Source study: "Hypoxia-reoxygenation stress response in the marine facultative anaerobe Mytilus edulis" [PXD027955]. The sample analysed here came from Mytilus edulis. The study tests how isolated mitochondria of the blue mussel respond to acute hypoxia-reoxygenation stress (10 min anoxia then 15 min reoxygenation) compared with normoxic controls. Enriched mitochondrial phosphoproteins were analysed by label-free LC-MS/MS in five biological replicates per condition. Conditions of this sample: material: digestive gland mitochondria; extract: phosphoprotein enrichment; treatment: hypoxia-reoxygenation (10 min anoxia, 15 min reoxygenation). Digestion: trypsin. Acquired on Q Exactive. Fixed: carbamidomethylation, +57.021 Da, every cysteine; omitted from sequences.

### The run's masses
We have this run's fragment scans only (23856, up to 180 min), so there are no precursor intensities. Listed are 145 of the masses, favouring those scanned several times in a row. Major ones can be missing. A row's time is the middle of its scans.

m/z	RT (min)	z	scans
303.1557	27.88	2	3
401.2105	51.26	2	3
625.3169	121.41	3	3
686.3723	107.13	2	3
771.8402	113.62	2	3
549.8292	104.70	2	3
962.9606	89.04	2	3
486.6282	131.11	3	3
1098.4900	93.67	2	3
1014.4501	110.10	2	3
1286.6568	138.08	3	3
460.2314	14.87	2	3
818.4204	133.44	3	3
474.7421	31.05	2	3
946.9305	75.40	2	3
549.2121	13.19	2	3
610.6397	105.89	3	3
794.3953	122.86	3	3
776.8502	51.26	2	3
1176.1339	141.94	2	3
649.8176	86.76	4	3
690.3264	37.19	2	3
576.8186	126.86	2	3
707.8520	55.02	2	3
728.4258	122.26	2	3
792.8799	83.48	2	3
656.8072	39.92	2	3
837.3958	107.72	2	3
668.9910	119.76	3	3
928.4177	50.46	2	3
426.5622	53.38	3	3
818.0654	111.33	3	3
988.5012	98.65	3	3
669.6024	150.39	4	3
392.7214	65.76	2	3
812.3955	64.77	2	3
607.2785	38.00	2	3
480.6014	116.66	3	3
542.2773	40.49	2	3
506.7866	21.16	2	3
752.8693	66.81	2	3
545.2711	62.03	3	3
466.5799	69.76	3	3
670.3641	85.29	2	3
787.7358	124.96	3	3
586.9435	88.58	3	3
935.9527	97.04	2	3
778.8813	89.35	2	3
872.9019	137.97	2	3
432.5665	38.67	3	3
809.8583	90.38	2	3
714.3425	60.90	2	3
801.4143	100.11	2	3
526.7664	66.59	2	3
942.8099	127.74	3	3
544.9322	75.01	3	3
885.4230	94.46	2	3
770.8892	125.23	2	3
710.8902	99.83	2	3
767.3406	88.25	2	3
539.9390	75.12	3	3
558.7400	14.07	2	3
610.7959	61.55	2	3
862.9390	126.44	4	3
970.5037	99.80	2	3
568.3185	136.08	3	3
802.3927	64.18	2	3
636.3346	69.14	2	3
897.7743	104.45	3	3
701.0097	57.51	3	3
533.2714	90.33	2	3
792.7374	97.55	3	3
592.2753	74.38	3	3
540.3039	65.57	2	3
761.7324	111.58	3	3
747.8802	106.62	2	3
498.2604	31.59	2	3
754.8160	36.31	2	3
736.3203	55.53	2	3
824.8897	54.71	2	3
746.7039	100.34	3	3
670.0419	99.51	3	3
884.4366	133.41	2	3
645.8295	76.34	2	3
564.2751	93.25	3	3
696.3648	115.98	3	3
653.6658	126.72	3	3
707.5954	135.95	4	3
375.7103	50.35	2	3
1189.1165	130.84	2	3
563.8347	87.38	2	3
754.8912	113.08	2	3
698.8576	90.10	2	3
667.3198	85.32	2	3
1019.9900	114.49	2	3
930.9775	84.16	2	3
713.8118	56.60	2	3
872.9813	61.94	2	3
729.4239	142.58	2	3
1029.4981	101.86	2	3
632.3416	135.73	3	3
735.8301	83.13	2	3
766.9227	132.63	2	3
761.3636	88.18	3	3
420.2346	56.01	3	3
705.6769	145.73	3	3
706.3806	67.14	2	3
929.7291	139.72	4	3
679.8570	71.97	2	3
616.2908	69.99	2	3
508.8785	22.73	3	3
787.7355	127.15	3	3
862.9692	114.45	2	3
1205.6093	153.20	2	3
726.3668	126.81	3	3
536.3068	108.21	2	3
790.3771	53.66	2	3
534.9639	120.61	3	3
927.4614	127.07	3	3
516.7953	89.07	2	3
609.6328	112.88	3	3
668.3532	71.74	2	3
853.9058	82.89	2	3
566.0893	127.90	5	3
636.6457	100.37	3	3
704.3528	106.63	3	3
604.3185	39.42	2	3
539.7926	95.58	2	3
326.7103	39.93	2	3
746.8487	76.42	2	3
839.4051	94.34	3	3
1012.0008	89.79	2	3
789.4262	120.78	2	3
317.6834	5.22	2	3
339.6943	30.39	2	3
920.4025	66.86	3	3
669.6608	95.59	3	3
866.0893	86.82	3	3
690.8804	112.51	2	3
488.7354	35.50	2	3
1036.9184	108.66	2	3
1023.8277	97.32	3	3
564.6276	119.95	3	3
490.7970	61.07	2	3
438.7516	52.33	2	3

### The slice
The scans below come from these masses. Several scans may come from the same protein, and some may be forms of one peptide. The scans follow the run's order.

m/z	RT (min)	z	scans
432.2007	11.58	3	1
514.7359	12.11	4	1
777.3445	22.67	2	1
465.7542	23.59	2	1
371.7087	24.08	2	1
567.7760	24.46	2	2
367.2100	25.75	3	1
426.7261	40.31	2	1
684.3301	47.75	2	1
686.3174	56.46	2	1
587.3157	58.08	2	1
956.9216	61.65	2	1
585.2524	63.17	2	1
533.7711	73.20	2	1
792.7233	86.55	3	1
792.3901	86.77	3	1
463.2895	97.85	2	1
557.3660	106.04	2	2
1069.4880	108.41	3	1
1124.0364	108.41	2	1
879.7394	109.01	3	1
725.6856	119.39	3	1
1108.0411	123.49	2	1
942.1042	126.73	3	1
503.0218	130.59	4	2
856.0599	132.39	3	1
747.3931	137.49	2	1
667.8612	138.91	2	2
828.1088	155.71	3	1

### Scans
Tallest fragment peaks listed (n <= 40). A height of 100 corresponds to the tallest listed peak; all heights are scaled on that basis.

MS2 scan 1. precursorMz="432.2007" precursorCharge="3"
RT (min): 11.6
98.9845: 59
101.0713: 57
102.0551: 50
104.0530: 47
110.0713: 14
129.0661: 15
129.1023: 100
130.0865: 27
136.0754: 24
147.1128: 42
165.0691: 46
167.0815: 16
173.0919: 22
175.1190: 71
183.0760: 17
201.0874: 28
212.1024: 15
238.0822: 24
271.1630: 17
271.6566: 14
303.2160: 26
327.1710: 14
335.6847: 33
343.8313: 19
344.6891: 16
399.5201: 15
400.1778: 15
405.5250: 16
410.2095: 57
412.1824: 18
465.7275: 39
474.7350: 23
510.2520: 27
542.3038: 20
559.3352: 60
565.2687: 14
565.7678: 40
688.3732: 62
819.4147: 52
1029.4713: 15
Top hit: DSWSRDRNMK
Probability: 0.20
Runners-up: SSGGADKSSGGADAK, probability 0.15
The fragments do not clearly separate these candidates.
From: Uncharacterized protein (MEDL_68934, A0A8S3VII6), if the peptide is right
Assignments under the best match: 147.1128 is y1, 819.4147 is y6, 410.2095 is y6++, 129.1023 is y1-H2O, 130.0865 is y1-NH3, 104.0530 is imm(M)

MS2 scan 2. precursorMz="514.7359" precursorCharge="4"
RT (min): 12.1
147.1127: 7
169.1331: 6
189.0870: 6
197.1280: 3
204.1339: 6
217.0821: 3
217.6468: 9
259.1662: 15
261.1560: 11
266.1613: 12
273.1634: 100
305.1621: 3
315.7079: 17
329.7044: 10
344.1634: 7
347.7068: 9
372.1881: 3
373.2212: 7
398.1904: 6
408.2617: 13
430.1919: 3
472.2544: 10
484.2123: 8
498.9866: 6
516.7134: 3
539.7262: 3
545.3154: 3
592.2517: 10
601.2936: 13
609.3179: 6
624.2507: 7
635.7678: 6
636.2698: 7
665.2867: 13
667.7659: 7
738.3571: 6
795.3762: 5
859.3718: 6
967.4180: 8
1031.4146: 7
Top hit: HKPVM(+15.99)ISSEGDGHEM(+15.99)QGGK
Probability: 0.99
Runners-up: none
From: SLC8A (MEDL_14092, A0A8S3QRW6)
Assignments: 147.1127 is y1, 204.1339 is y2, 261.1560 is y3, 665.2867 is y6, 859.3718 is y8, 430.1919 is y8++, 1031.4146 is y10, 624.2507 is y12++, 667.7659 is y13++, 266.1613 is b2, 609.3179 is b5, 305.1621 is b5++, 372.1881 is y4-NH3, 472.2544 is y5-CH4SO, 601.2936 is y6-CH4SO, 738.3571 is y7-CH4SO, 795.3762 is y8-CH4SO, 398.1904 is y8-CH4SO++, 967.4180 is y10-CH4SO, 592.2517 is y12-CH4SO++, 635.7678 is y13-CH4SO++, 545.3154 is b5-CH4SO, 344.1634 is int. PVM(+15.99), 636.2698 is y13-CH4SO++ 13C

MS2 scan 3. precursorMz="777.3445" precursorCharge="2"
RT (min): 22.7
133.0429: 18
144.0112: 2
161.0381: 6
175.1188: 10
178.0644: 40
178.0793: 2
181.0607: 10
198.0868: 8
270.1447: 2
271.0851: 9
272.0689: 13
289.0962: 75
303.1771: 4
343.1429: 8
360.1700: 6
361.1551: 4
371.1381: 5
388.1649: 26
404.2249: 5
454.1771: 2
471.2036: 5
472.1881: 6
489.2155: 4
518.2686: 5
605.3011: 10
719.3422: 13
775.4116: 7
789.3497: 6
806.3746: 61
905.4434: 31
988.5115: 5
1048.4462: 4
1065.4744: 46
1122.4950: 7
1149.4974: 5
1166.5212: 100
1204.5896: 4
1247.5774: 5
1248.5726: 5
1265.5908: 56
Top hit: CQVTCVSNSNTQR
Probability: 0.99
Runners-up: none
From: Uncharacterized protein (MEDL_50208, A0A8S3TVX0)
Assignments: 175.1188 is y1, 303.1771 is y2, 404.2249 is y3, 518.2686 is y4, 605.3011 is y5, 719.3422 is y6, 806.3746 is y7, 905.4434 is y8, 1065.4744 is y9, 1166.5212 is y10, 1265.5908 is y11, 289.0962 is b2, 388.1649 is b3, 489.2155 is b4, 789.3497 is y7-NH3, 1048.4462 is y9-NH3, 1149.4974 is y10-NH3, 1247.5774 is y11-H2O, 1248.5726 is y11-NH3, 271.0851 is b2-H2O, 272.0689 is b2-NH3, 371.1381 is b3-NH3, 471.2036 is b4-H2O, 472.1881 is b4-NH3, 133.0429 is a1, 343.1429 is int. VTC-H2O, 361.1551 is int. VTC

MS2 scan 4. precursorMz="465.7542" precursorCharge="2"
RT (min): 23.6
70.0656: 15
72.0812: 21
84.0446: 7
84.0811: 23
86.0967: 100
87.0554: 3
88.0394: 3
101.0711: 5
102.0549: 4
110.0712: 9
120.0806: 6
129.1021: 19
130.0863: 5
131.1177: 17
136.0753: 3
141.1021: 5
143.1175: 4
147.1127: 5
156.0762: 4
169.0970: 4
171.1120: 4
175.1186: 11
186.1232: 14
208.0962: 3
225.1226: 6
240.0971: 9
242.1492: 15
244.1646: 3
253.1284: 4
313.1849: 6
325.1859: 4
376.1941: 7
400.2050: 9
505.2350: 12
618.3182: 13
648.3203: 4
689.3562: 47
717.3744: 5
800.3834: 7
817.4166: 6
Top hit: IQAIENSR
Probability: 0.99
Runners-up: none
From: PIK3AP1 (MEDL_35201, A0A8S3SNU5)
Assignments: 175.1186 is y1, 376.1941 is y3, 505.2350 is y4, 618.3182 is y5, 689.3562 is y6, 817.4166 is y7, 242.1492 is b2, 313.1849 is b3, 800.3834 is y7-NH3, 400.2050 is y7-H2O++, 225.1226 is b2-NH3, 84.0446 is imm(E-H2O), 86.0967 is imm(L/I), 87.0554 is imm(N), 101.0711 is imm(Q), 102.0549 is imm(E)

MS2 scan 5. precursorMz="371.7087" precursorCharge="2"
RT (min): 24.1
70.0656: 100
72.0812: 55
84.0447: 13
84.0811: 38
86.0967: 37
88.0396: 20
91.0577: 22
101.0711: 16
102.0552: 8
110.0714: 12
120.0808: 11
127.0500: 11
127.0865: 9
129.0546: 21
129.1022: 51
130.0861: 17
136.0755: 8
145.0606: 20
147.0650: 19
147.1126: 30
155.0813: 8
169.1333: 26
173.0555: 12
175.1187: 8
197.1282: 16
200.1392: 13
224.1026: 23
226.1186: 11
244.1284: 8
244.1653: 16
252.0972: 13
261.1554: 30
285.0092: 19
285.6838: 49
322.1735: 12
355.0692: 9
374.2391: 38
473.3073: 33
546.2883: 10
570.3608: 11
Top hit: DGPVLNK
Probability: 0.99
Runners-up: none
From: Mitochondria-eating protein (MEDL_28628, A0A8S3S2N4)
Assignments: 147.1126 is y1, 261.1554 is y2, 374.2391 is y3, 473.3073 is y4, 570.3608 is y5, 285.6838 is y5++, 173.0555 is b2, 129.1022 is y1-H2O, 130.0861 is y1-NH3, 244.1284 is y2-NH3, 252.0972 is b3-H2O, 88.0396 is a1, 145.0606 is a2, 127.0865 is int. GP-CO, 155.0813 is int. GP, 169.1333 is int. PV-CO, 197.1282 is int. PV, 70.0656 is imm(P), 72.0812 is imm(V), 84.0811 is imm(K-NH3), 86.0967 is imm(L/I)

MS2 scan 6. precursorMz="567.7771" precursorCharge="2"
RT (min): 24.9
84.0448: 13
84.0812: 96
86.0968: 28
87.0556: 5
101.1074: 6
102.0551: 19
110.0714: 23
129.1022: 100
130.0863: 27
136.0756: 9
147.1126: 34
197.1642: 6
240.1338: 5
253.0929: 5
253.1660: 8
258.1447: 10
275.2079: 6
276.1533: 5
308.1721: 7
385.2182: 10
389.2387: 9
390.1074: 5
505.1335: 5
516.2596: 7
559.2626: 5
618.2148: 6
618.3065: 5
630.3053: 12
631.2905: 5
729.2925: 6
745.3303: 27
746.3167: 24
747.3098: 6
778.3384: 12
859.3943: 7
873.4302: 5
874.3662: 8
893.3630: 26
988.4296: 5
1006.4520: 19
Top hit: KLDCGGDLEK
Probability: 0.99
Runners-up: none
From: Uncharacterized protein (MEDL_50208, A0A8S3TVX0)
Assignments: 147.1126 is y1, 276.1533 is y2, 389.2387 is y3, 618.3065 is y6, 778.3384 is y7, 893.3630 is y8, 1006.4520 is y9, 631.2905 is b6, 746.3167 is b7, 859.3943 is b8, 988.4296 is b9, 129.1022 is y1-H2O, 130.0863 is y1-NH3, 258.1447 is y2-H2O, 729.2925 is b7-NH3, 101.1074 is a1, 559.2626 is precursor-NH3++, 390.1074 is int. DCGG, 84.0448 is imm(E-H2O), 84.0812 is imm(K-NH3), 86.0968 is imm(L/I), 102.0551 is imm(E)

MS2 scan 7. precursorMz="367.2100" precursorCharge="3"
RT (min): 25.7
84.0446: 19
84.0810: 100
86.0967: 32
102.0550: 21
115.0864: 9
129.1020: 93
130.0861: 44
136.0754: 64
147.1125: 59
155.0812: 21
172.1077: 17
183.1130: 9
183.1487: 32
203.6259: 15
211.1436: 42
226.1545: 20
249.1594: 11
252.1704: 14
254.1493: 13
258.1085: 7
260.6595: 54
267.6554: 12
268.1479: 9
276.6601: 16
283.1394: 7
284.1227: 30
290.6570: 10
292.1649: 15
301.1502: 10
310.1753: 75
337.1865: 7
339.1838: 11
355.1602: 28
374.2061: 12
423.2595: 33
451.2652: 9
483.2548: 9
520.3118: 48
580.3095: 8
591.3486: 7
Top hit: PKPGEAPLYK
Probability: 0.99
Runners-up: none
From: SLC25A20_29 (MEDL_25541, A0A8S3RPJ2)
Assignments: 147.1125 is y1, 310.1753 is y2, 423.2595 is y3, 520.3118 is y4, 260.6595 is y4++, 591.3486 is y5, 226.1545 is b2, 580.3095 is b6, 290.6570 is b6++, 339.1838 is b7++, 129.1020 is y1-H2O, 130.0861 is y1-NH3, 292.1649 is y2-H2O, 155.0812 is int. PG, 183.1487 is int. PL-CO, 211.1436 is int. PL, 258.1085 is int. GEA, 284.1227 is int. PGE, 355.1602 is int. PGEA, 374.2061 is int. PLY, 84.0446 is imm(E-H2O), 84.0810 is imm(K-NH3), 86.0967 is imm(L/I), 102.0550 is imm(E), 136.0754 is imm(Y)

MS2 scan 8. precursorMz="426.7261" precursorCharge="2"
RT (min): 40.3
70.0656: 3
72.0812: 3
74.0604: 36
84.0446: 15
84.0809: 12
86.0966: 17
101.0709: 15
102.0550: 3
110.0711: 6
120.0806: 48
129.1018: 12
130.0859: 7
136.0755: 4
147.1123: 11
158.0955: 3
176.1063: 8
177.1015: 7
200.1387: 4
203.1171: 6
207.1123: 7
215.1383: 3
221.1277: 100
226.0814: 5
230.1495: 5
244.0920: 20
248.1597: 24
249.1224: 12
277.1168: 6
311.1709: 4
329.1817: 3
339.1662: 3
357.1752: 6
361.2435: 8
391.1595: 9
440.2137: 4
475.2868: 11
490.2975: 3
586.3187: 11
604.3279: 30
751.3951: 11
Top hit: TFENITK
Probability: 0.99
Runners-up: none
From: RAB10 (MEDL_33036, A0A8S3SSB2)
Assignments: 147.1123 is y1, 248.1597 is y2, 361.2435 is y3, 475.2868 is y4, 604.3279 is y5, 751.3951 is y6, 249.1224 is b2, 129.1018 is y1-H2O, 130.0859 is y1-NH3, 230.1495 is y2-H2O, 586.3187 is y5-H2O, 74.0604 is a1, 221.1277 is a2, 215.1383 is int. IT, 226.0814 is int. EN-H2O, 244.0920 is int. EN, 277.1168 is int. FE, 311.1709 is int. NIT-H2O, 329.1817 is int. NIT, 339.1662 is int. ENI-H2O, 357.1752 is int. ENI, 391.1595 is int. FEN, 84.0446 is imm(E-H2O), 84.0809 is imm(K-NH3), 86.0966 is imm(L/I), 102.0550 is imm(E), 120.0806 is imm(F)

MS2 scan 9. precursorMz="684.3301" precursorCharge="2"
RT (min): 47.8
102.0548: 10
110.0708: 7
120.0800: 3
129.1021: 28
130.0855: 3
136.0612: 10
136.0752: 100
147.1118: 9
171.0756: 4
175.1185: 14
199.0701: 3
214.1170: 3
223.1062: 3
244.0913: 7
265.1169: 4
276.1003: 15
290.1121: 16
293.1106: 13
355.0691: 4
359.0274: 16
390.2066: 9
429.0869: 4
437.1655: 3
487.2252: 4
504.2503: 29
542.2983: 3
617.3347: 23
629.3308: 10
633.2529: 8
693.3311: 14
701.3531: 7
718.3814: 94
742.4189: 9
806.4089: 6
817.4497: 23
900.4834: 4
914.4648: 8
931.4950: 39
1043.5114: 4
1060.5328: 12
Top hit: GSYENVTINSQR
Probability: 0.99
Runners-up: none
From: Uncharacterized protein (MEDL_20514, A0A8S3RHB1)
Assignments: 175.1185 is y1, 390.2066 is y3, 504.2503 is y4, 617.3347 is y5, 718.3814 is y6, 817.4497 is y7, 931.4950 is y8, 1060.5328 is y9, 437.1655 is b4, 487.2252 is y4-NH3, 701.3531 is y6-NH3, 914.4648 is y8-NH3, 1043.5114 is y9-NH3, 290.1121 is b3-H2O, 633.2529 is b6-NH3, 214.1170 is int. NV, 244.0913 is int. EN, 265.1169 is int. YE-CO, 293.1106 is int. YE, 102.0548 is imm(E), 136.0752 is imm(Y)

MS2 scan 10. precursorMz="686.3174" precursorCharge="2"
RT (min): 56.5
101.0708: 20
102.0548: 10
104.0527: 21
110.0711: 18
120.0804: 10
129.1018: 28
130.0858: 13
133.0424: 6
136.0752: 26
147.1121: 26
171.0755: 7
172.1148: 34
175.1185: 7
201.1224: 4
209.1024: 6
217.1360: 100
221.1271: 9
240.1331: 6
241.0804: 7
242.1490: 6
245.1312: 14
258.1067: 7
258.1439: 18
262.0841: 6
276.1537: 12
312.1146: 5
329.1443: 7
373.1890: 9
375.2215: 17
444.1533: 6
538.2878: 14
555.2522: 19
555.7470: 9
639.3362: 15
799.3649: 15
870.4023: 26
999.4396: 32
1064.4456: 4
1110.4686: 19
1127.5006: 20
Top hit: MIQEACTYVEK
Probability: 0.99
Runners-up: none
From: PSMD12 (MEDL_23146, A0A8S3RQD4)
Assignments: 147.1121 is y1, 276.1537 is y2, 375.2215 is y3, 538.2878 is y4, 639.3362 is y5, 799.3649 is y6, 870.4023 is y7, 999.4396 is y8, 1127.5006 is y9, 245.1312 is b2, 373.1890 is b3, 129.1018 is y1-H2O, 130.0858 is y1-NH3, 258.1439 is y2-H2O, 1110.4686 is y9-NH3, 555.7470 is y9-NH3++, 555.2522 is b5-H2O, 217.1360 is a2, 242.1490 is int. IQ, 258.1067 is int. QE, 262.0841 is int. CT, 329.1443 is int. QEA, 101.0708 is imm(Q), 102.0548 is imm(E), 104.0527 is imm(M), 133.0424 is imm(C(cam)), 136.0752 is imm(Y)

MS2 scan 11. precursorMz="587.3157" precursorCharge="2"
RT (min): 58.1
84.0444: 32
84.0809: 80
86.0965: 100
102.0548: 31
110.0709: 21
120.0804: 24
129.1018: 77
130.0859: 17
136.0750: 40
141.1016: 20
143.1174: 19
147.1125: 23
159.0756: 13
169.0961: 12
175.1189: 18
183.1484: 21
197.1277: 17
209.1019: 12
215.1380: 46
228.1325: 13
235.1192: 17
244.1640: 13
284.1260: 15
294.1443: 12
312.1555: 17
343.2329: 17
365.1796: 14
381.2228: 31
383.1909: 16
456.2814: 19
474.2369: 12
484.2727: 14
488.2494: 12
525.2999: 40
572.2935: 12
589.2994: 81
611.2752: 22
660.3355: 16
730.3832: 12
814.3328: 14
Top hit: EISALAPPTM(+15.99)K
Probability: 0.90
Runners-up: none
From: a variant or close relative of ACTB_G1 (MEDL_9034, A0A8S3QAG3)
Assignments: 147.1125 is y1, 294.1443 is y2, 589.2994 is y5, 660.3355 is y6, 129.1018 is y1-H2O, 130.0859 is y1-NH3, 474.2369 is y4-H2O, 525.2999 is y5-CH4SO, 312.1555 is b3-H2O, 383.1909 is b4-H2O, 102.0548 is a1, 215.1380 is a2, 84.0444 is imm(E-H2O), 84.0809 is imm(K-NH3), 86.0965 is imm(L/I)

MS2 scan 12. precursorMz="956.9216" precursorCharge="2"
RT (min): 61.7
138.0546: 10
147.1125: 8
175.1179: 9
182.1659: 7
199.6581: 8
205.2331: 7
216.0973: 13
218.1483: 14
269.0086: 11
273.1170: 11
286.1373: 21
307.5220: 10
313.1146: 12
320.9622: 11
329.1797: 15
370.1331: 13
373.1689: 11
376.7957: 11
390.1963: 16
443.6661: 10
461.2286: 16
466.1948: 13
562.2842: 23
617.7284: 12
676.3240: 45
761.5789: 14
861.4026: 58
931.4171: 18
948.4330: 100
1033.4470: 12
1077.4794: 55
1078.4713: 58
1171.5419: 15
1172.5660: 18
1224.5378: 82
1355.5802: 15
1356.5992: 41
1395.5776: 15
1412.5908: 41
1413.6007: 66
Top hit: LGDSQGMFESGQNTNEAK
Probability: 0.99
Runners-up: none
From: SLC8A (MEDL_14092, A0A8S3QRW6)
Assignments: 147.1125 is y1, 218.1483 is y2, 461.2286 is y4, 562.2842 is y5, 676.3240 is y6, 861.4026 is y8, 948.4330 is y9, 1077.4794 is y10, 1224.5378 is y11, 1355.5802 is y12, 1412.5908 is y13, 286.1373 is b3, 373.1689 is b4, 329.1797 is y3-H2O, 931.4171 is y9-NH3, 1395.5776 is y13-NH3, 216.0973 is int. SQ, 273.1170 is int. SQG, 1413.6007 is y13 13C

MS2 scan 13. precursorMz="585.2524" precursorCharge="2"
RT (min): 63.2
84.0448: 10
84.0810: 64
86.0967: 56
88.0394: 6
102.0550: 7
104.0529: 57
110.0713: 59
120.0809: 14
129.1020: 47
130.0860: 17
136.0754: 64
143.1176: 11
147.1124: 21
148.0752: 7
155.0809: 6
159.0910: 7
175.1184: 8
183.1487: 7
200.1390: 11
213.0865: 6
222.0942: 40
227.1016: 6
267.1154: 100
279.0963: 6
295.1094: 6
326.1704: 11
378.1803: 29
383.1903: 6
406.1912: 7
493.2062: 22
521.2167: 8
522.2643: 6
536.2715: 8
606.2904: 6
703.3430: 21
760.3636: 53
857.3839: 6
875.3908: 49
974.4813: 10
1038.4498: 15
Top hit: MYDGPLDCAK
Probability: 0.99
Runners-up: none
From: SLC25A20_29 (MEDL_25541, A0A8S3RPJ2)
Assignments: 147.1124 is y1, 378.1803 is y3, 493.2062 is y4, 606.2904 is y5, 703.3430 is y6, 760.3636 is y7, 875.3908 is y8, 1038.4498 is y9, 295.1094 is b2, 129.1020 is y1-H2O, 130.0860 is y1-NH3, 200.1390 is y2-H2O, 857.3839 is y8-H2O, 267.1154 is a2, 155.0809 is int. GP, 279.0963 is int. YD, 326.1704 is int. PLD, 383.1903 is int. DGPL, 84.0810 is imm(K-NH3), 86.0967 is imm(L/I), 88.0394 is imm(D), 104.0529 is imm(M), 136.0754 is imm(Y)

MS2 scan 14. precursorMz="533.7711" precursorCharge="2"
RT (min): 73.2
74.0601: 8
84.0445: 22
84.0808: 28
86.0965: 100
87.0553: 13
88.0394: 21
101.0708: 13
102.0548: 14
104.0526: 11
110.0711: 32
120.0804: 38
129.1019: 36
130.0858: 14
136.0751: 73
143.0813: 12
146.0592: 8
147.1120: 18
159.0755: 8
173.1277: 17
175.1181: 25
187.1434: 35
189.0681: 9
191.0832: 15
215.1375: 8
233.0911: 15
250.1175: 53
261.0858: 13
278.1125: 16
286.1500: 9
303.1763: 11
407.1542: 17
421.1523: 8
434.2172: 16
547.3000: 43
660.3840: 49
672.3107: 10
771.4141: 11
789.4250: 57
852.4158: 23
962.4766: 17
Top hit: NYEILMQR
Probability: 0.99
Runners-up: none
From: Uncharacterized protein (MEDL_50208, A0A8S3TVX0)
Assignments: 175.1181 is y1, 303.1763 is y2, 434.2172 is y3, 547.3000 is y4, 660.3840 is y5, 789.4250 is y6, 278.1125 is b2, 407.1542 is b3, 286.1500 is y2-NH3, 771.4141 is y6-H2O, 261.0858 is b2-NH3, 87.0553 is a1, 250.1175 is a2, 84.0445 is imm(E-H2O), 86.0965 is imm(L/I), 101.0708 is imm(Q), 102.0548 is imm(E), 104.0526 is imm(M), 136.0751 is imm(Y)

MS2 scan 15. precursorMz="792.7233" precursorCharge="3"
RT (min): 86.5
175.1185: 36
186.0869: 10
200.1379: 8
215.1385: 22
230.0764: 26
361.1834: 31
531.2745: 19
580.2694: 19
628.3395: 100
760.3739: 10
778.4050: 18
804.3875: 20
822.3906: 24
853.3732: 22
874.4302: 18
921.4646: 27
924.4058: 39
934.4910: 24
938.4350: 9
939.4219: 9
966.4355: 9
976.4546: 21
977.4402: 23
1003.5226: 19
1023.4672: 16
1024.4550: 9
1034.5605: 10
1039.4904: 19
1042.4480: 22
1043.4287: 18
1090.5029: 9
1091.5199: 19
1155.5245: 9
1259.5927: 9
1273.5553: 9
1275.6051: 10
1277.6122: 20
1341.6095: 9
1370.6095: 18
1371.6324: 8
Top hit: KDLYSNTVLSGGTTM(+15.99)YPGIADR with an M+1 precursor
Probability: 0.90
Runners-up: none
From: a variant or close relative of ACTB_G1 (MEDL_9034, A0A8S3QAG3)
Assignments: 175.1185 is y1, 361.1834 is y3, 628.3395 is y6, 938.4350 is y8, 1039.4904 is y9, 1341.6095 is y13, 822.3906 is b7, 921.4646 is b8, 1034.5605 is b9, 874.4302 is b16++, 1277.6122 is y13-CH4SO, 804.3875 is b7-H2O

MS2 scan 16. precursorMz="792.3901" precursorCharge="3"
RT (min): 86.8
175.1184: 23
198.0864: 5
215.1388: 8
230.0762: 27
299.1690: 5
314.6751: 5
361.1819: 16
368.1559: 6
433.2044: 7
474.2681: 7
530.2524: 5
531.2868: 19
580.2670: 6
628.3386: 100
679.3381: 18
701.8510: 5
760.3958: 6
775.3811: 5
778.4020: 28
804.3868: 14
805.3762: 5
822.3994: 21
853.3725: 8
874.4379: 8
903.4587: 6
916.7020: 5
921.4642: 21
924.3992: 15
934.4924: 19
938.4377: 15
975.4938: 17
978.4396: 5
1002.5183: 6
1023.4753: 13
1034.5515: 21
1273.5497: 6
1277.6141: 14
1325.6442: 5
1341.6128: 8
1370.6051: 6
Top hit: KDLYSNTVLSGGTTM(+15.99)YPGIADR
Probability: 0.90
Runners-up: none
From: a variant or close relative of ACTB_G1 (MEDL_9034, A0A8S3QAG3)
Assignments: 175.1184 is y1, 361.1819 is y3, 474.2681 is y4, 531.2868 is y5, 628.3386 is y6, 314.6751 is y6++, 938.4377 is y8, 1341.6128 is y13, 822.3994 is b7, 921.4642 is b8, 1034.5515 is b9, 874.4379 is y8-CH4SO, 975.4938 is y9-CH4SO, 1277.6141 is y13-CH4SO, 804.3868 is b7-H2O, 805.3762 is b7-NH3, 903.4587 is b8-H2O

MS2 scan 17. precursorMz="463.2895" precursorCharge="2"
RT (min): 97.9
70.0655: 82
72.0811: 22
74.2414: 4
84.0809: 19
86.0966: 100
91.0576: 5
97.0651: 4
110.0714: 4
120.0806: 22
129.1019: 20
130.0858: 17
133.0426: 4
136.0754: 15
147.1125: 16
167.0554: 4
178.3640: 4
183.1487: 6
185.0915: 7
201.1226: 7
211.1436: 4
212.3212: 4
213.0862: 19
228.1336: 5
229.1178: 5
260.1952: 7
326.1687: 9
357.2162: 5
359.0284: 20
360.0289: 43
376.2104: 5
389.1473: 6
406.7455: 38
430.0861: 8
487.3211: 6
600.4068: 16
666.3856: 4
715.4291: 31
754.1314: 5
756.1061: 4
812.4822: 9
Top hit: LPDLLNIK
Probability: 0.99
Runners-up: none
From: SYNJ2BP (MEDL_25769, A0A8S3RZI4)
Assignments: 147.1125 is y1, 260.1952 is y2, 487.3211 is y4, 600.4068 is y5, 715.4291 is y6, 812.4822 is y7, 406.7455 is y7++, 211.1436 is b2, 326.1687 is b3, 666.3856 is b6, 129.1019 is y1-H2O, 130.0858 is y1-NH3, 357.2162 is y3-NH3, 183.1487 is a2, 185.0915 is int. PD-CO, 201.1226 is int. DL-CO, 213.0862 is int. PD, 228.1336 is int. LN, 229.1178 is int. DL, 70.0655 is imm(P), 84.0809 is imm(K-NH3), 86.0966 is imm(L/I)

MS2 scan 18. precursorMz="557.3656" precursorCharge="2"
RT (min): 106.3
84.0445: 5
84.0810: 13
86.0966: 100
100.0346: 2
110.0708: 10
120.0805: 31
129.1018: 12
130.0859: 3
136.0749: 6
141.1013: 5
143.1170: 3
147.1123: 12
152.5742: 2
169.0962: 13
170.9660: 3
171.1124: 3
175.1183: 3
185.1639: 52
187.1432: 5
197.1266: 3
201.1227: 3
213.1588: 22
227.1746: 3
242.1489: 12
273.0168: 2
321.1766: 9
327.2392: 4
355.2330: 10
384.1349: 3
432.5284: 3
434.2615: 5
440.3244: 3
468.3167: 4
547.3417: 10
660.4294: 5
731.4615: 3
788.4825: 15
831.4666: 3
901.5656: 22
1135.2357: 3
Top hit: IVLGAILLSSK
Probability: 0.99
Runners-up: none
From: Cyclin-Y,Cyclin-Y-like protein 1,Cyclin-Y-like protein 1-B,Cyclin-Y-like protein 2,Cyclin-Y-like protein 1-A,Putative cyclin-Y-like protein 3 (MEDL_48737, A0A8S3TRR8)
Assignments: 147.1123 is y1, 321.1766 is y3, 434.2615 is y4, 547.3417 is y5, 660.4294 is y6, 731.4615 is y7, 788.4825 is y8, 901.5656 is y9, 213.1588 is b2, 129.1018 is y1-H2O, 130.0859 is y1-NH3, 185.1639 is a2, 143.1170 is int. LG-CO, 171.1124 is int. LG, 201.1227 is int. LS, 227.1746 is int. IL, 242.1489 is int. LGA, 355.2330 is int. LGAI, 84.0810 is imm(K-NH3), 86.0966 is imm(L/I)

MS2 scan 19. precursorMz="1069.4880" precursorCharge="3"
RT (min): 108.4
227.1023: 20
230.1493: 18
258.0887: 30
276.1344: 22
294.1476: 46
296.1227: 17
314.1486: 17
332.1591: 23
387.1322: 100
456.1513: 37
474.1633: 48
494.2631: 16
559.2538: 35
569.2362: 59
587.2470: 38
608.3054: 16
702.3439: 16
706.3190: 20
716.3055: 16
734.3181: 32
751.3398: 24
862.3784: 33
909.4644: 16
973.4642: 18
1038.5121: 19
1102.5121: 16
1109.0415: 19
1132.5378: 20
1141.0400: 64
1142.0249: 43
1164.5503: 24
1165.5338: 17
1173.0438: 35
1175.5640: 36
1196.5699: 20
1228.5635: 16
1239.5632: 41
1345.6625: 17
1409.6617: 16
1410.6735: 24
Top hit: CPESLFQPSFLGM(+15.99)ESAGIHETTYNSIM(+15.99)K
Probability: 0.90
Runners-up: none
From: a variant or close relative of ACTB_G1 (MEDL_9034, A0A8S3QAG3)
Assignments: 294.1476 is y2, 494.2631 is y4, 608.3054 is y5, 973.4642 is y8, 1102.5121 is y9, 1239.5632 is y10, 1409.6617 is y12, 1173.0438 is y21++, 1410.6735 is y25++, 258.0887 is b2, 387.1322 is b3, 474.1633 is b4, 587.2470 is b5, 734.3181 is b6, 862.3784 is b7, 230.1493 is y2-CH4SO, 276.1344 is y2-H2O, 909.4644 is y8-CH4SO, 1038.5121 is y9-CH4SO, 1175.5640 is y10-CH4SO, 1345.6625 is y12-CH4SO, 1141.0400 is y21-CH4SO++, 1228.5635 is y22-NH3++, 456.1513 is b4-H2O, 569.2362 is b5-H2O, 716.3055 is b6-H2O, 559.2538 is a5, 706.3190 is a6, 227.1023 is int. PE, 314.1486 is int. PSF-H2O, 332.1591 is int. PSF, 702.3439 is int. PESLFQ

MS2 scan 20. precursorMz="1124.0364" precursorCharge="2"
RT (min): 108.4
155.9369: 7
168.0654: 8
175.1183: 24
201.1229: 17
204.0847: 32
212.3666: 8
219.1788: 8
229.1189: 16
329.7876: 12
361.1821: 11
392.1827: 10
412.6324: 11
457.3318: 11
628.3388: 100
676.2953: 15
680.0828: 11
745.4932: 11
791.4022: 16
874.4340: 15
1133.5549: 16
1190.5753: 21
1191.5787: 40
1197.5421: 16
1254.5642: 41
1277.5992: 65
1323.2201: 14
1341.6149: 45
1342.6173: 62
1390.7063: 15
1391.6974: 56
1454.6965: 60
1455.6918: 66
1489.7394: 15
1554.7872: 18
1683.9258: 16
Compared with scan 16, the neutral mass is about 128.09 Da lighter. Recurring here: that scan's y1, y3, y6 and y13.
Top hit: DLYSNTVLSGGTTM(+15.99)YPGIADR
Probability: 0.99
Runners-up: none
From: a variant or close relative of ACTB_G1 (MEDL_9034, A0A8S3QAG3)
Assignments: 175.1183 is y1, 361.1821 is y3, 628.3388 is y6, 791.4022 is y7, 1197.5421 is y11, 1254.5642 is y12, 1341.6149 is y13, 1454.6965 is y14, 229.1189 is b2, 392.1827 is b3, 874.4340 is y8-CH4SO, 1133.5549 is y11-CH4SO, 676.2953 is b6-H2O, 1190.5753 is b12-H2O, 201.1229 is a2, 1342.6173 is y13 13C, 1455.6918 is y14 13C

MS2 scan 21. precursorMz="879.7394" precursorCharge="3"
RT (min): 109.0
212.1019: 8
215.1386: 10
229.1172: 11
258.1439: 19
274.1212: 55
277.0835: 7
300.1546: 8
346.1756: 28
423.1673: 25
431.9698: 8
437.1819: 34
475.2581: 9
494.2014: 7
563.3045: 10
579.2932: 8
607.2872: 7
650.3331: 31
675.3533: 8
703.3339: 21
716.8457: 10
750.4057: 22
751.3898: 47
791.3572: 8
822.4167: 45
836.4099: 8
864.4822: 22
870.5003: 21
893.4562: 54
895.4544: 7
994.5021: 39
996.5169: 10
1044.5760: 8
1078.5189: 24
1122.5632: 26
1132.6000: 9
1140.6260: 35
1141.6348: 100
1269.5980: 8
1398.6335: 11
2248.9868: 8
Top hit: LCYVALDFEQEM(+15.99)QTAATSSSLEK
Probability: 0.99
Runners-up: none
From: a variant or close relative of ACTB_G1 (MEDL_9034, A0A8S3QAG3)
Assignments: 563.3045 is y5, 650.3331 is y6, 751.3898 is y7, 822.4167 is y8, 893.4562 is y9, 994.5021 is y10, 1122.5632 is y11, 1269.5980 is y12, 1398.6335 is y13, 274.1212 is b2, 437.1819 is b3, 607.2872 is b5, 2248.9868 is b20, 258.1439 is y2-H2O, 579.2932 is a5, 229.1172 is int. LD, 277.0835 is int. EM(+15.99), 300.1546 is int. ALD, 423.1673 is int. CYV, 494.2014 is int. CYVA

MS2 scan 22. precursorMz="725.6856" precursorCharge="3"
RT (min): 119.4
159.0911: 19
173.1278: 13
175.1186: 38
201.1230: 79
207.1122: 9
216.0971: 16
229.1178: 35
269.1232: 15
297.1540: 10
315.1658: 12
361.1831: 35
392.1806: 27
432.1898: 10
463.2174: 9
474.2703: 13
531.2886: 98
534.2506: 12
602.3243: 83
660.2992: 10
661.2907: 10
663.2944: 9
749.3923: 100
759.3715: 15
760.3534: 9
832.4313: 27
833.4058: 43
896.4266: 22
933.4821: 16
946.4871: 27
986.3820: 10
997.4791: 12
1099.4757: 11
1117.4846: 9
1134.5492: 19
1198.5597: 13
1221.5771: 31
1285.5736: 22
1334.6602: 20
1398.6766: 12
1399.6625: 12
Top hit: DLYANTVLSGGSTM(+15.99)FAGIADR
Probability: 0.99
Runners-up: none
From: a variant or close relative of ACTB_G1 (MEDL_9034, A0A8S3QAG3)
Assignments: 175.1186 is y1, 361.1831 is y3, 474.2703 is y4, 531.2886 is y5, 602.3243 is y6, 749.3923 is y7, 896.4266 is y8, 997.4791 is y9, 1198.5597 is y12, 1285.5736 is y13, 1398.6766 is y14, 229.1178 is b2, 392.1806 is b3, 463.2174 is b4, 832.4313 is y8-CH4SO, 933.4821 is y9-CH4SO, 534.2506 is y10-NH3++, 1134.5492 is y12-CH4SO, 1221.5771 is y13-CH4SO, 1334.6602 is y14-CH4SO, 660.2992 is b6-H2O, 759.3715 is b7-H2O, 760.3534 is b7-NH3, 201.1230 is a2, 216.0971 is int. NT, 297.1540 is int. NTV-H2O, 315.1658 is int. NTV

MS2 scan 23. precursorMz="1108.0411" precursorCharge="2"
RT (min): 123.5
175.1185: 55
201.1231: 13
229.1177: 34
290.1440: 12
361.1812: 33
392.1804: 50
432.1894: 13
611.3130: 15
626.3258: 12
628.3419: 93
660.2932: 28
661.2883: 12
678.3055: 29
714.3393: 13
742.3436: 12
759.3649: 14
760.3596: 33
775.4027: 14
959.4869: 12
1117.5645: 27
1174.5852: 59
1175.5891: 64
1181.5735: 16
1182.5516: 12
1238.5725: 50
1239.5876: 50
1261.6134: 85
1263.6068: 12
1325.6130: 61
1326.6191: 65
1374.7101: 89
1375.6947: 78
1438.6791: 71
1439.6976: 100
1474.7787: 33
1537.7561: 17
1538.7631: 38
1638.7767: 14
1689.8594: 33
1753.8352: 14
Top hit: not identified

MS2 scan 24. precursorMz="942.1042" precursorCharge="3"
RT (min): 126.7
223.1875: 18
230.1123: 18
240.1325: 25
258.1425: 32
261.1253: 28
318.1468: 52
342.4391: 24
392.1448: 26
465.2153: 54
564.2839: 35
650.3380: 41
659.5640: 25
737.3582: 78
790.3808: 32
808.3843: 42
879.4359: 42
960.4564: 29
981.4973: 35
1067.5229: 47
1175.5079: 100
Top hit: EKLCYVALDFEQEMSTAASSSSLEK with an M+1 precursor
Probability: 0.45
Runners-up: EKLCYVALDFEQ(+0.98)EMSTAASSSSLEK, probability 0.10
The extra dalton could be deamidation or an isotope peak.
From: ACTB_G1 (MEDL_9034, A0A8S3QAG3), if the peptide is right
Assignments under the best match: 650.3380 is y6, 737.3582 is y7, 808.3843 is y8, 879.4359 is y9, 1067.5229 is y11, 258.1425 is b2, 790.3808 is y8-H2O, 240.1325 is b2-H2O, 230.1123 is int. AAS, 392.1448 is int. DFE

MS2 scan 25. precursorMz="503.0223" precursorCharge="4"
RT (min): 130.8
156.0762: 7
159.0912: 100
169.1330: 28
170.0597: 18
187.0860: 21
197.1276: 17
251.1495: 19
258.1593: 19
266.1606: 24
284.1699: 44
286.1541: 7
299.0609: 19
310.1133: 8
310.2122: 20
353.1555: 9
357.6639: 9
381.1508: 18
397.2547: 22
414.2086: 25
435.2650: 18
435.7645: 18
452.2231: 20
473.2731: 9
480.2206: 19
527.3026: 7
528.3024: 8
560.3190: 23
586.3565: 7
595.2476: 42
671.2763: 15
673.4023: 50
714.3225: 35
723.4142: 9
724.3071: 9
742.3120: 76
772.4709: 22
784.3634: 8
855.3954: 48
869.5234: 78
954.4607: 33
Top hit: AGDHVDFIVWPVLYLHK
Probability: 0.99
Runners-up: none
From: Mitochondria-eating protein (MEDL_28628, A0A8S3S2N4)
Assignments: 284.1699 is y2, 397.2547 is y3, 560.3190 is y4, 673.4023 is y5, 772.4709 is y6, 258.1593 is y6+++, 869.5234 is y7, 435.2650 is y7++, 528.3024 is y8++, 381.1508 is b4, 480.2206 is b5, 595.2476 is b6, 742.3120 is b7, 855.3954 is b8, 954.4607 is b9, 266.1606 is y2-H2O, 724.3071 is b7-H2O, 353.1555 is a4, 452.2231 is a5, 714.3225 is a7, 169.1330 is int. PV-CO, 197.1276 is int. PV, 251.1495 is int. LH, 286.1541 is int. VW, 310.1133 is int. GDH, 310.2122 is int. PVL, 473.2731 is int. PVLY, 586.3565 is int. PVLYL, 723.4142 is int. PVLYLH, 159.0912 is imm(W), 435.7645 is y7++ 13C

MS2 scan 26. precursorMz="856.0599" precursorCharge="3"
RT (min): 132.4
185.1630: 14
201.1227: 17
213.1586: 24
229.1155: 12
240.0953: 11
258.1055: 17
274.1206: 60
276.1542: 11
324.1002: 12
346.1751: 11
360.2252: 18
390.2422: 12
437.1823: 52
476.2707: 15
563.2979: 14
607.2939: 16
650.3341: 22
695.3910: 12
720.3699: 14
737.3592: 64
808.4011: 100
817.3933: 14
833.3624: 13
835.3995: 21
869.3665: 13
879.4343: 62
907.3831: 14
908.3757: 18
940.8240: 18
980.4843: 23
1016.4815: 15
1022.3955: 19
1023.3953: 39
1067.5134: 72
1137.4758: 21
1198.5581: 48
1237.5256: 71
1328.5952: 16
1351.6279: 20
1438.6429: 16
Top hit: LCYVALDFEQEMSTAASSSSLEK
Probability: 0.99
Runners-up: none
From: ACTB_G1 (MEDL_9034, A0A8S3QAG3)
Assignments: 276.1542 is y2, 476.2707 is y4, 563.2979 is y5, 650.3341 is y6, 737.3592 is y7, 808.4011 is y8, 879.4343 is y9, 980.4843 is y10, 1067.5134 is y11, 1198.5581 is y12, 274.1206 is b2, 437.1823 is b3, 607.2939 is b5, 720.3699 is b6, 835.3995 is b7, 1438.6429 is y14-NH3, 817.3933 is b7-H2O, 201.1227 is int. SL, 229.1155 is int. LD, 240.0953 is int. EQ-H2O, 258.1055 is int. EQ, 324.1002 is int. CY

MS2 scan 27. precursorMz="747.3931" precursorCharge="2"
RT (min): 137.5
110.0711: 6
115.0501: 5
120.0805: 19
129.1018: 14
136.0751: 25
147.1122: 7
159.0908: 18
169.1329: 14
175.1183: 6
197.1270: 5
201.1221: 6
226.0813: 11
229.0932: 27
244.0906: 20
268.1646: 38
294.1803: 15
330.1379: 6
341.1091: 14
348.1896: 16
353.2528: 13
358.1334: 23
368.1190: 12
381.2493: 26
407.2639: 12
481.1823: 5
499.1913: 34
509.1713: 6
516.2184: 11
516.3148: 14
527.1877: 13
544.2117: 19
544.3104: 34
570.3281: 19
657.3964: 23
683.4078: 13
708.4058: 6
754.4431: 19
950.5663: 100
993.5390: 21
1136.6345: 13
Top hit: GGNEWPVALYLFK
Probability: 0.99
Runners-up: none
From: Uncharacterized protein (MEDL_50208, A0A8S3TVX0)
Assignments: 147.1122 is y1, 294.1803 is y2, 407.2639 is y3, 570.3281 is y4, 683.4078 is y5, 754.4431 is y6, 950.5663 is y8, 1136.6345 is y9, 115.0501 is b2, 229.0932 is b3, 358.1334 is b4, 544.2117 is b5, 129.1018 is y1-H2O, 341.1091 is b4-NH3, 527.1877 is b5-NH3, 330.1379 is a4, 516.2184 is a5, 169.1329 is int. PV-CO, 197.1270 is int. PV, 226.0813 is int. NE-H2O, 244.0906 is int. NE, 268.1646 is int. PVA, 348.1896 is int. ALY, 381.2493 is int. PVAL, 544.3104 is int. PVALY, 657.3964 is int. PVALYL, 120.0805 is imm(F), 136.0751 is imm(Y), 159.0908 is imm(W)

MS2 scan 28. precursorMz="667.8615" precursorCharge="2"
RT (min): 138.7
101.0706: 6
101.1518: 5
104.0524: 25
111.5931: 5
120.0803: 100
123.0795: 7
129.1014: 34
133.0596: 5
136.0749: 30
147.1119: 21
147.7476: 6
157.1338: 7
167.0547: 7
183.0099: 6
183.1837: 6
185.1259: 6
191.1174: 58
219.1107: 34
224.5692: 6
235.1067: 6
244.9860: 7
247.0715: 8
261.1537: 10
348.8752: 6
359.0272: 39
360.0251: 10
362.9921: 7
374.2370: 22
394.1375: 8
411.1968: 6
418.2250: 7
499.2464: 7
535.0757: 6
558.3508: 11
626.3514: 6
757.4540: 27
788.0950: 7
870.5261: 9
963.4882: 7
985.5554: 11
Top hit: AFMDLAQAILNK
Probability: 0.99
Runners-up: none
From: RAB10 (MEDL_33036, A0A8S3SSB2)
Assignments: 147.1119 is y1, 261.1537 is y2, 374.2370 is y3, 558.3508 is y5, 757.4540 is y7, 870.5261 is y8, 985.5554 is y9, 219.1107 is b2, 129.1014 is y1-H2O, 191.1174 is a2, 157.1338 is int. LA-CO, 185.1259 is int. LA, 247.0715 is int. MD, 394.1375 is int. FMD, 101.0706 is imm(Q), 104.0524 is imm(M), 120.0803 is imm(F)

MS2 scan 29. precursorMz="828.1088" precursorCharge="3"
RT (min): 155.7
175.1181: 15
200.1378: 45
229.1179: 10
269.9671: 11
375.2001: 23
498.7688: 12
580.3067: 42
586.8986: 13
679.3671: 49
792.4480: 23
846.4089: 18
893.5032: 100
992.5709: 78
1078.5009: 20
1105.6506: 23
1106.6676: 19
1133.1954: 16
Top hit: NLFSAAQLTAECAIVTLVYLER
Probability: 0.90
Runners-up: none
From: Cyclin-Y,Cyclin-Y-like protein 1,Cyclin-Y-like protein 1-B,Cyclin-Y-like protein 2,Cyclin-Y-like protein 1-A,Putative cyclin-Y-like protein 3 (MEDL_48737, A0A8S3TRR8)
Assignments: 175.1181 is y1, 580.3067 is y4, 679.3671 is y5, 792.4480 is y6, 893.5032 is y7, 992.5709 is y8, 1105.6506 is y9, 375.2001 is b3, 200.1378 is a2

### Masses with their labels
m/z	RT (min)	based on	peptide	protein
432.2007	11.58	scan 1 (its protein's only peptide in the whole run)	DSWSRDRNMK (only a guess)	Uncharacterized protein (A0A8S3VII6), if the peptide is right (rests on one peptide)
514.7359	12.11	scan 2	HKPVM(+15.99)ISSEGDGHEM(+15.99)QGGK	SLC8A (A0A8S3QRW6)
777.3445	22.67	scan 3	CQVTCVSNSNTQR	Uncharacterized protein (A0A8S3TVX0)
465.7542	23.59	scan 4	IQAIENSR	PIK3AP1 (A0A8S3SNU5)
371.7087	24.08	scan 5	DGPVLNK	Mitochondria-eating protein (A0A8S3S2N4)
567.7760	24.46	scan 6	KLDCGGDLEK	Uncharacterized protein (A0A8S3TVX0)
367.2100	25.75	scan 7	PKPGEAPLYK	SLC25A20_29 (A0A8S3RPJ2)
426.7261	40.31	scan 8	TFENITK	RAB10 (A0A8S3SSB2)
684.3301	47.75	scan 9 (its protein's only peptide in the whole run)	GSYENVTINSQR	Uncharacterized protein (A0A8S3RHB1) (rests on one peptide)
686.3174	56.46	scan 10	MIQEACTYVEK	PSMD12 (A0A8S3RQD4)
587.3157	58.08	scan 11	EISALAPPTM(+15.99)K	a variant or close relative of ACTB_G1 (A0A8S3QAG3)
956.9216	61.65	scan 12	LGDSQGMFESGQNTNEAK	SLC8A (A0A8S3QRW6)
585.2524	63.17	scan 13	MYDGPLDCAK	SLC25A20_29 (A0A8S3RPJ2)
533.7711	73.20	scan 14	NYEILMQR	Uncharacterized protein (A0A8S3TVX0)
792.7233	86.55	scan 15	KDLYSNTVLSGGTTM(+15.99)YPGIADR with an M+1 precursor	a variant or close relative of ACTB_G1 (A0A8S3QAG3)
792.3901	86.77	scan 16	KDLYSNTVLSGGTTM(+15.99)YPGIADR	a variant or close relative of ACTB_G1 (A0A8S3QAG3)
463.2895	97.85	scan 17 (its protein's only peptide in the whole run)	LPDLLNIK	SYNJ2BP (A0A8S3RZI4) (rests on one peptide)
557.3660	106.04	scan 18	IVLGAILLSSK	Cyclin-Y,Cyclin-Y-like protein 1,Cyclin-Y-like protein 1-B,Cyclin-Y-like protein 2,Cyclin-Y-like protein 1-A,Putative cyclin-Y-like protein 3 (A0A8S3TRR8)
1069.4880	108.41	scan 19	CPESLFQPSFLGM(+15.99)ESAGIHETTYNSIM(+15.99)K	a variant or close relative of ACTB_G1 (A0A8S3QAG3)
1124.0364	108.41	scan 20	DLYSNTVLSGGTTM(+15.99)YPGIADR	a variant or close relative of ACTB_G1 (A0A8S3QAG3)
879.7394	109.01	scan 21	LCYVALDFEQEM(+15.99)QTAATSSSLEK	a variant or close relative of ACTB_G1 (A0A8S3QAG3)
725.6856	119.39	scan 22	DLYANTVLSGGSTM(+15.99)FAGIADR	a variant or close relative of ACTB_G1 (A0A8S3QAG3)
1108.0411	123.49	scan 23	unlabelled	-
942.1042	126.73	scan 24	EKLCYVALDFEQEMSTAASSSSLEK with an M+1 precursor (only a guess)	ACTB_G1 (A0A8S3QAG3), if the peptide is right
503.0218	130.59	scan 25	AGDHVDFIVWPVLYLHK	Mitochondria-eating protein (A0A8S3S2N4)
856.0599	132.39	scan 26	LCYVALDFEQEMSTAASSSSLEK	ACTB_G1 (A0A8S3QAG3)
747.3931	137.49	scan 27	GGNEWPVALYLFK	Uncharacterized protein (A0A8S3TVX0)
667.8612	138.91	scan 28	AFMDLAQAILNK	RAB10 (A0A8S3SSB2)
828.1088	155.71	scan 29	NLFSAAQLTAECAIVTLVYLER	Cyclin-Y,Cyclin-Y-like protein 1,Cyclin-Y-like protein 1-B,Cyclin-Y-like protein 2,Cyclin-Y-like protein 1-A,Putative cyclin-Y-like protein 3 (A0A8S3TRR8)

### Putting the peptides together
- Scans 2 and 12: 2 peptides of SLC8A (MEDL_14092, A0A8S3QRW6). These scans cover residues 268-286 and 488-505 of its 587 residues.
- Scans 3, 6, 14 and 27: 4 peptides of Uncharacterized protein (MEDL_50208, A0A8S3TVX0). These scans cover residues 18-27, 134-146, 192-199 and 323-335 of its 342 residues.
- Scans 5 and 25: 2 peptides of Mitochondria-eating protein (MEDL_28628, A0A8S3S2N4). These scans cover residues 415-438 of its 448 residues.
- Scans 7 and 13: 2 peptides of SLC25A20_29 (MEDL_25541, A0A8S3RPJ2). These scans cover residues 41-50 and 145-154 of its 298 residues.
- Scans 8 and 28: 2 peptides of RAB10 (MEDL_33036, A0A8S3SSB2). These scans cover residues 96-102 and 162-173 of its 199 residues.
- Scans 11, 15, 16, 19, 20, 21, 22 and 26: 7 peptides of ACTB_G1 (MEDL_9034, A0A8S3QAG3) or of its close relatives. Scan 24 may belong here too.
- Scans 18 and 29: 2 peptides of Cyclin-Y,Cyclin-Y-like protein 1,Cyclin-Y-like protein 1-B,Cyclin-Y-like protein 2,Cyclin-Y-like protein 1-A,Putative cyclin-Y-like protein 3 (MEDL_48737, A0A8S3TRR8). These scans cover residues 197-218 and 235-245 of its 360 residues.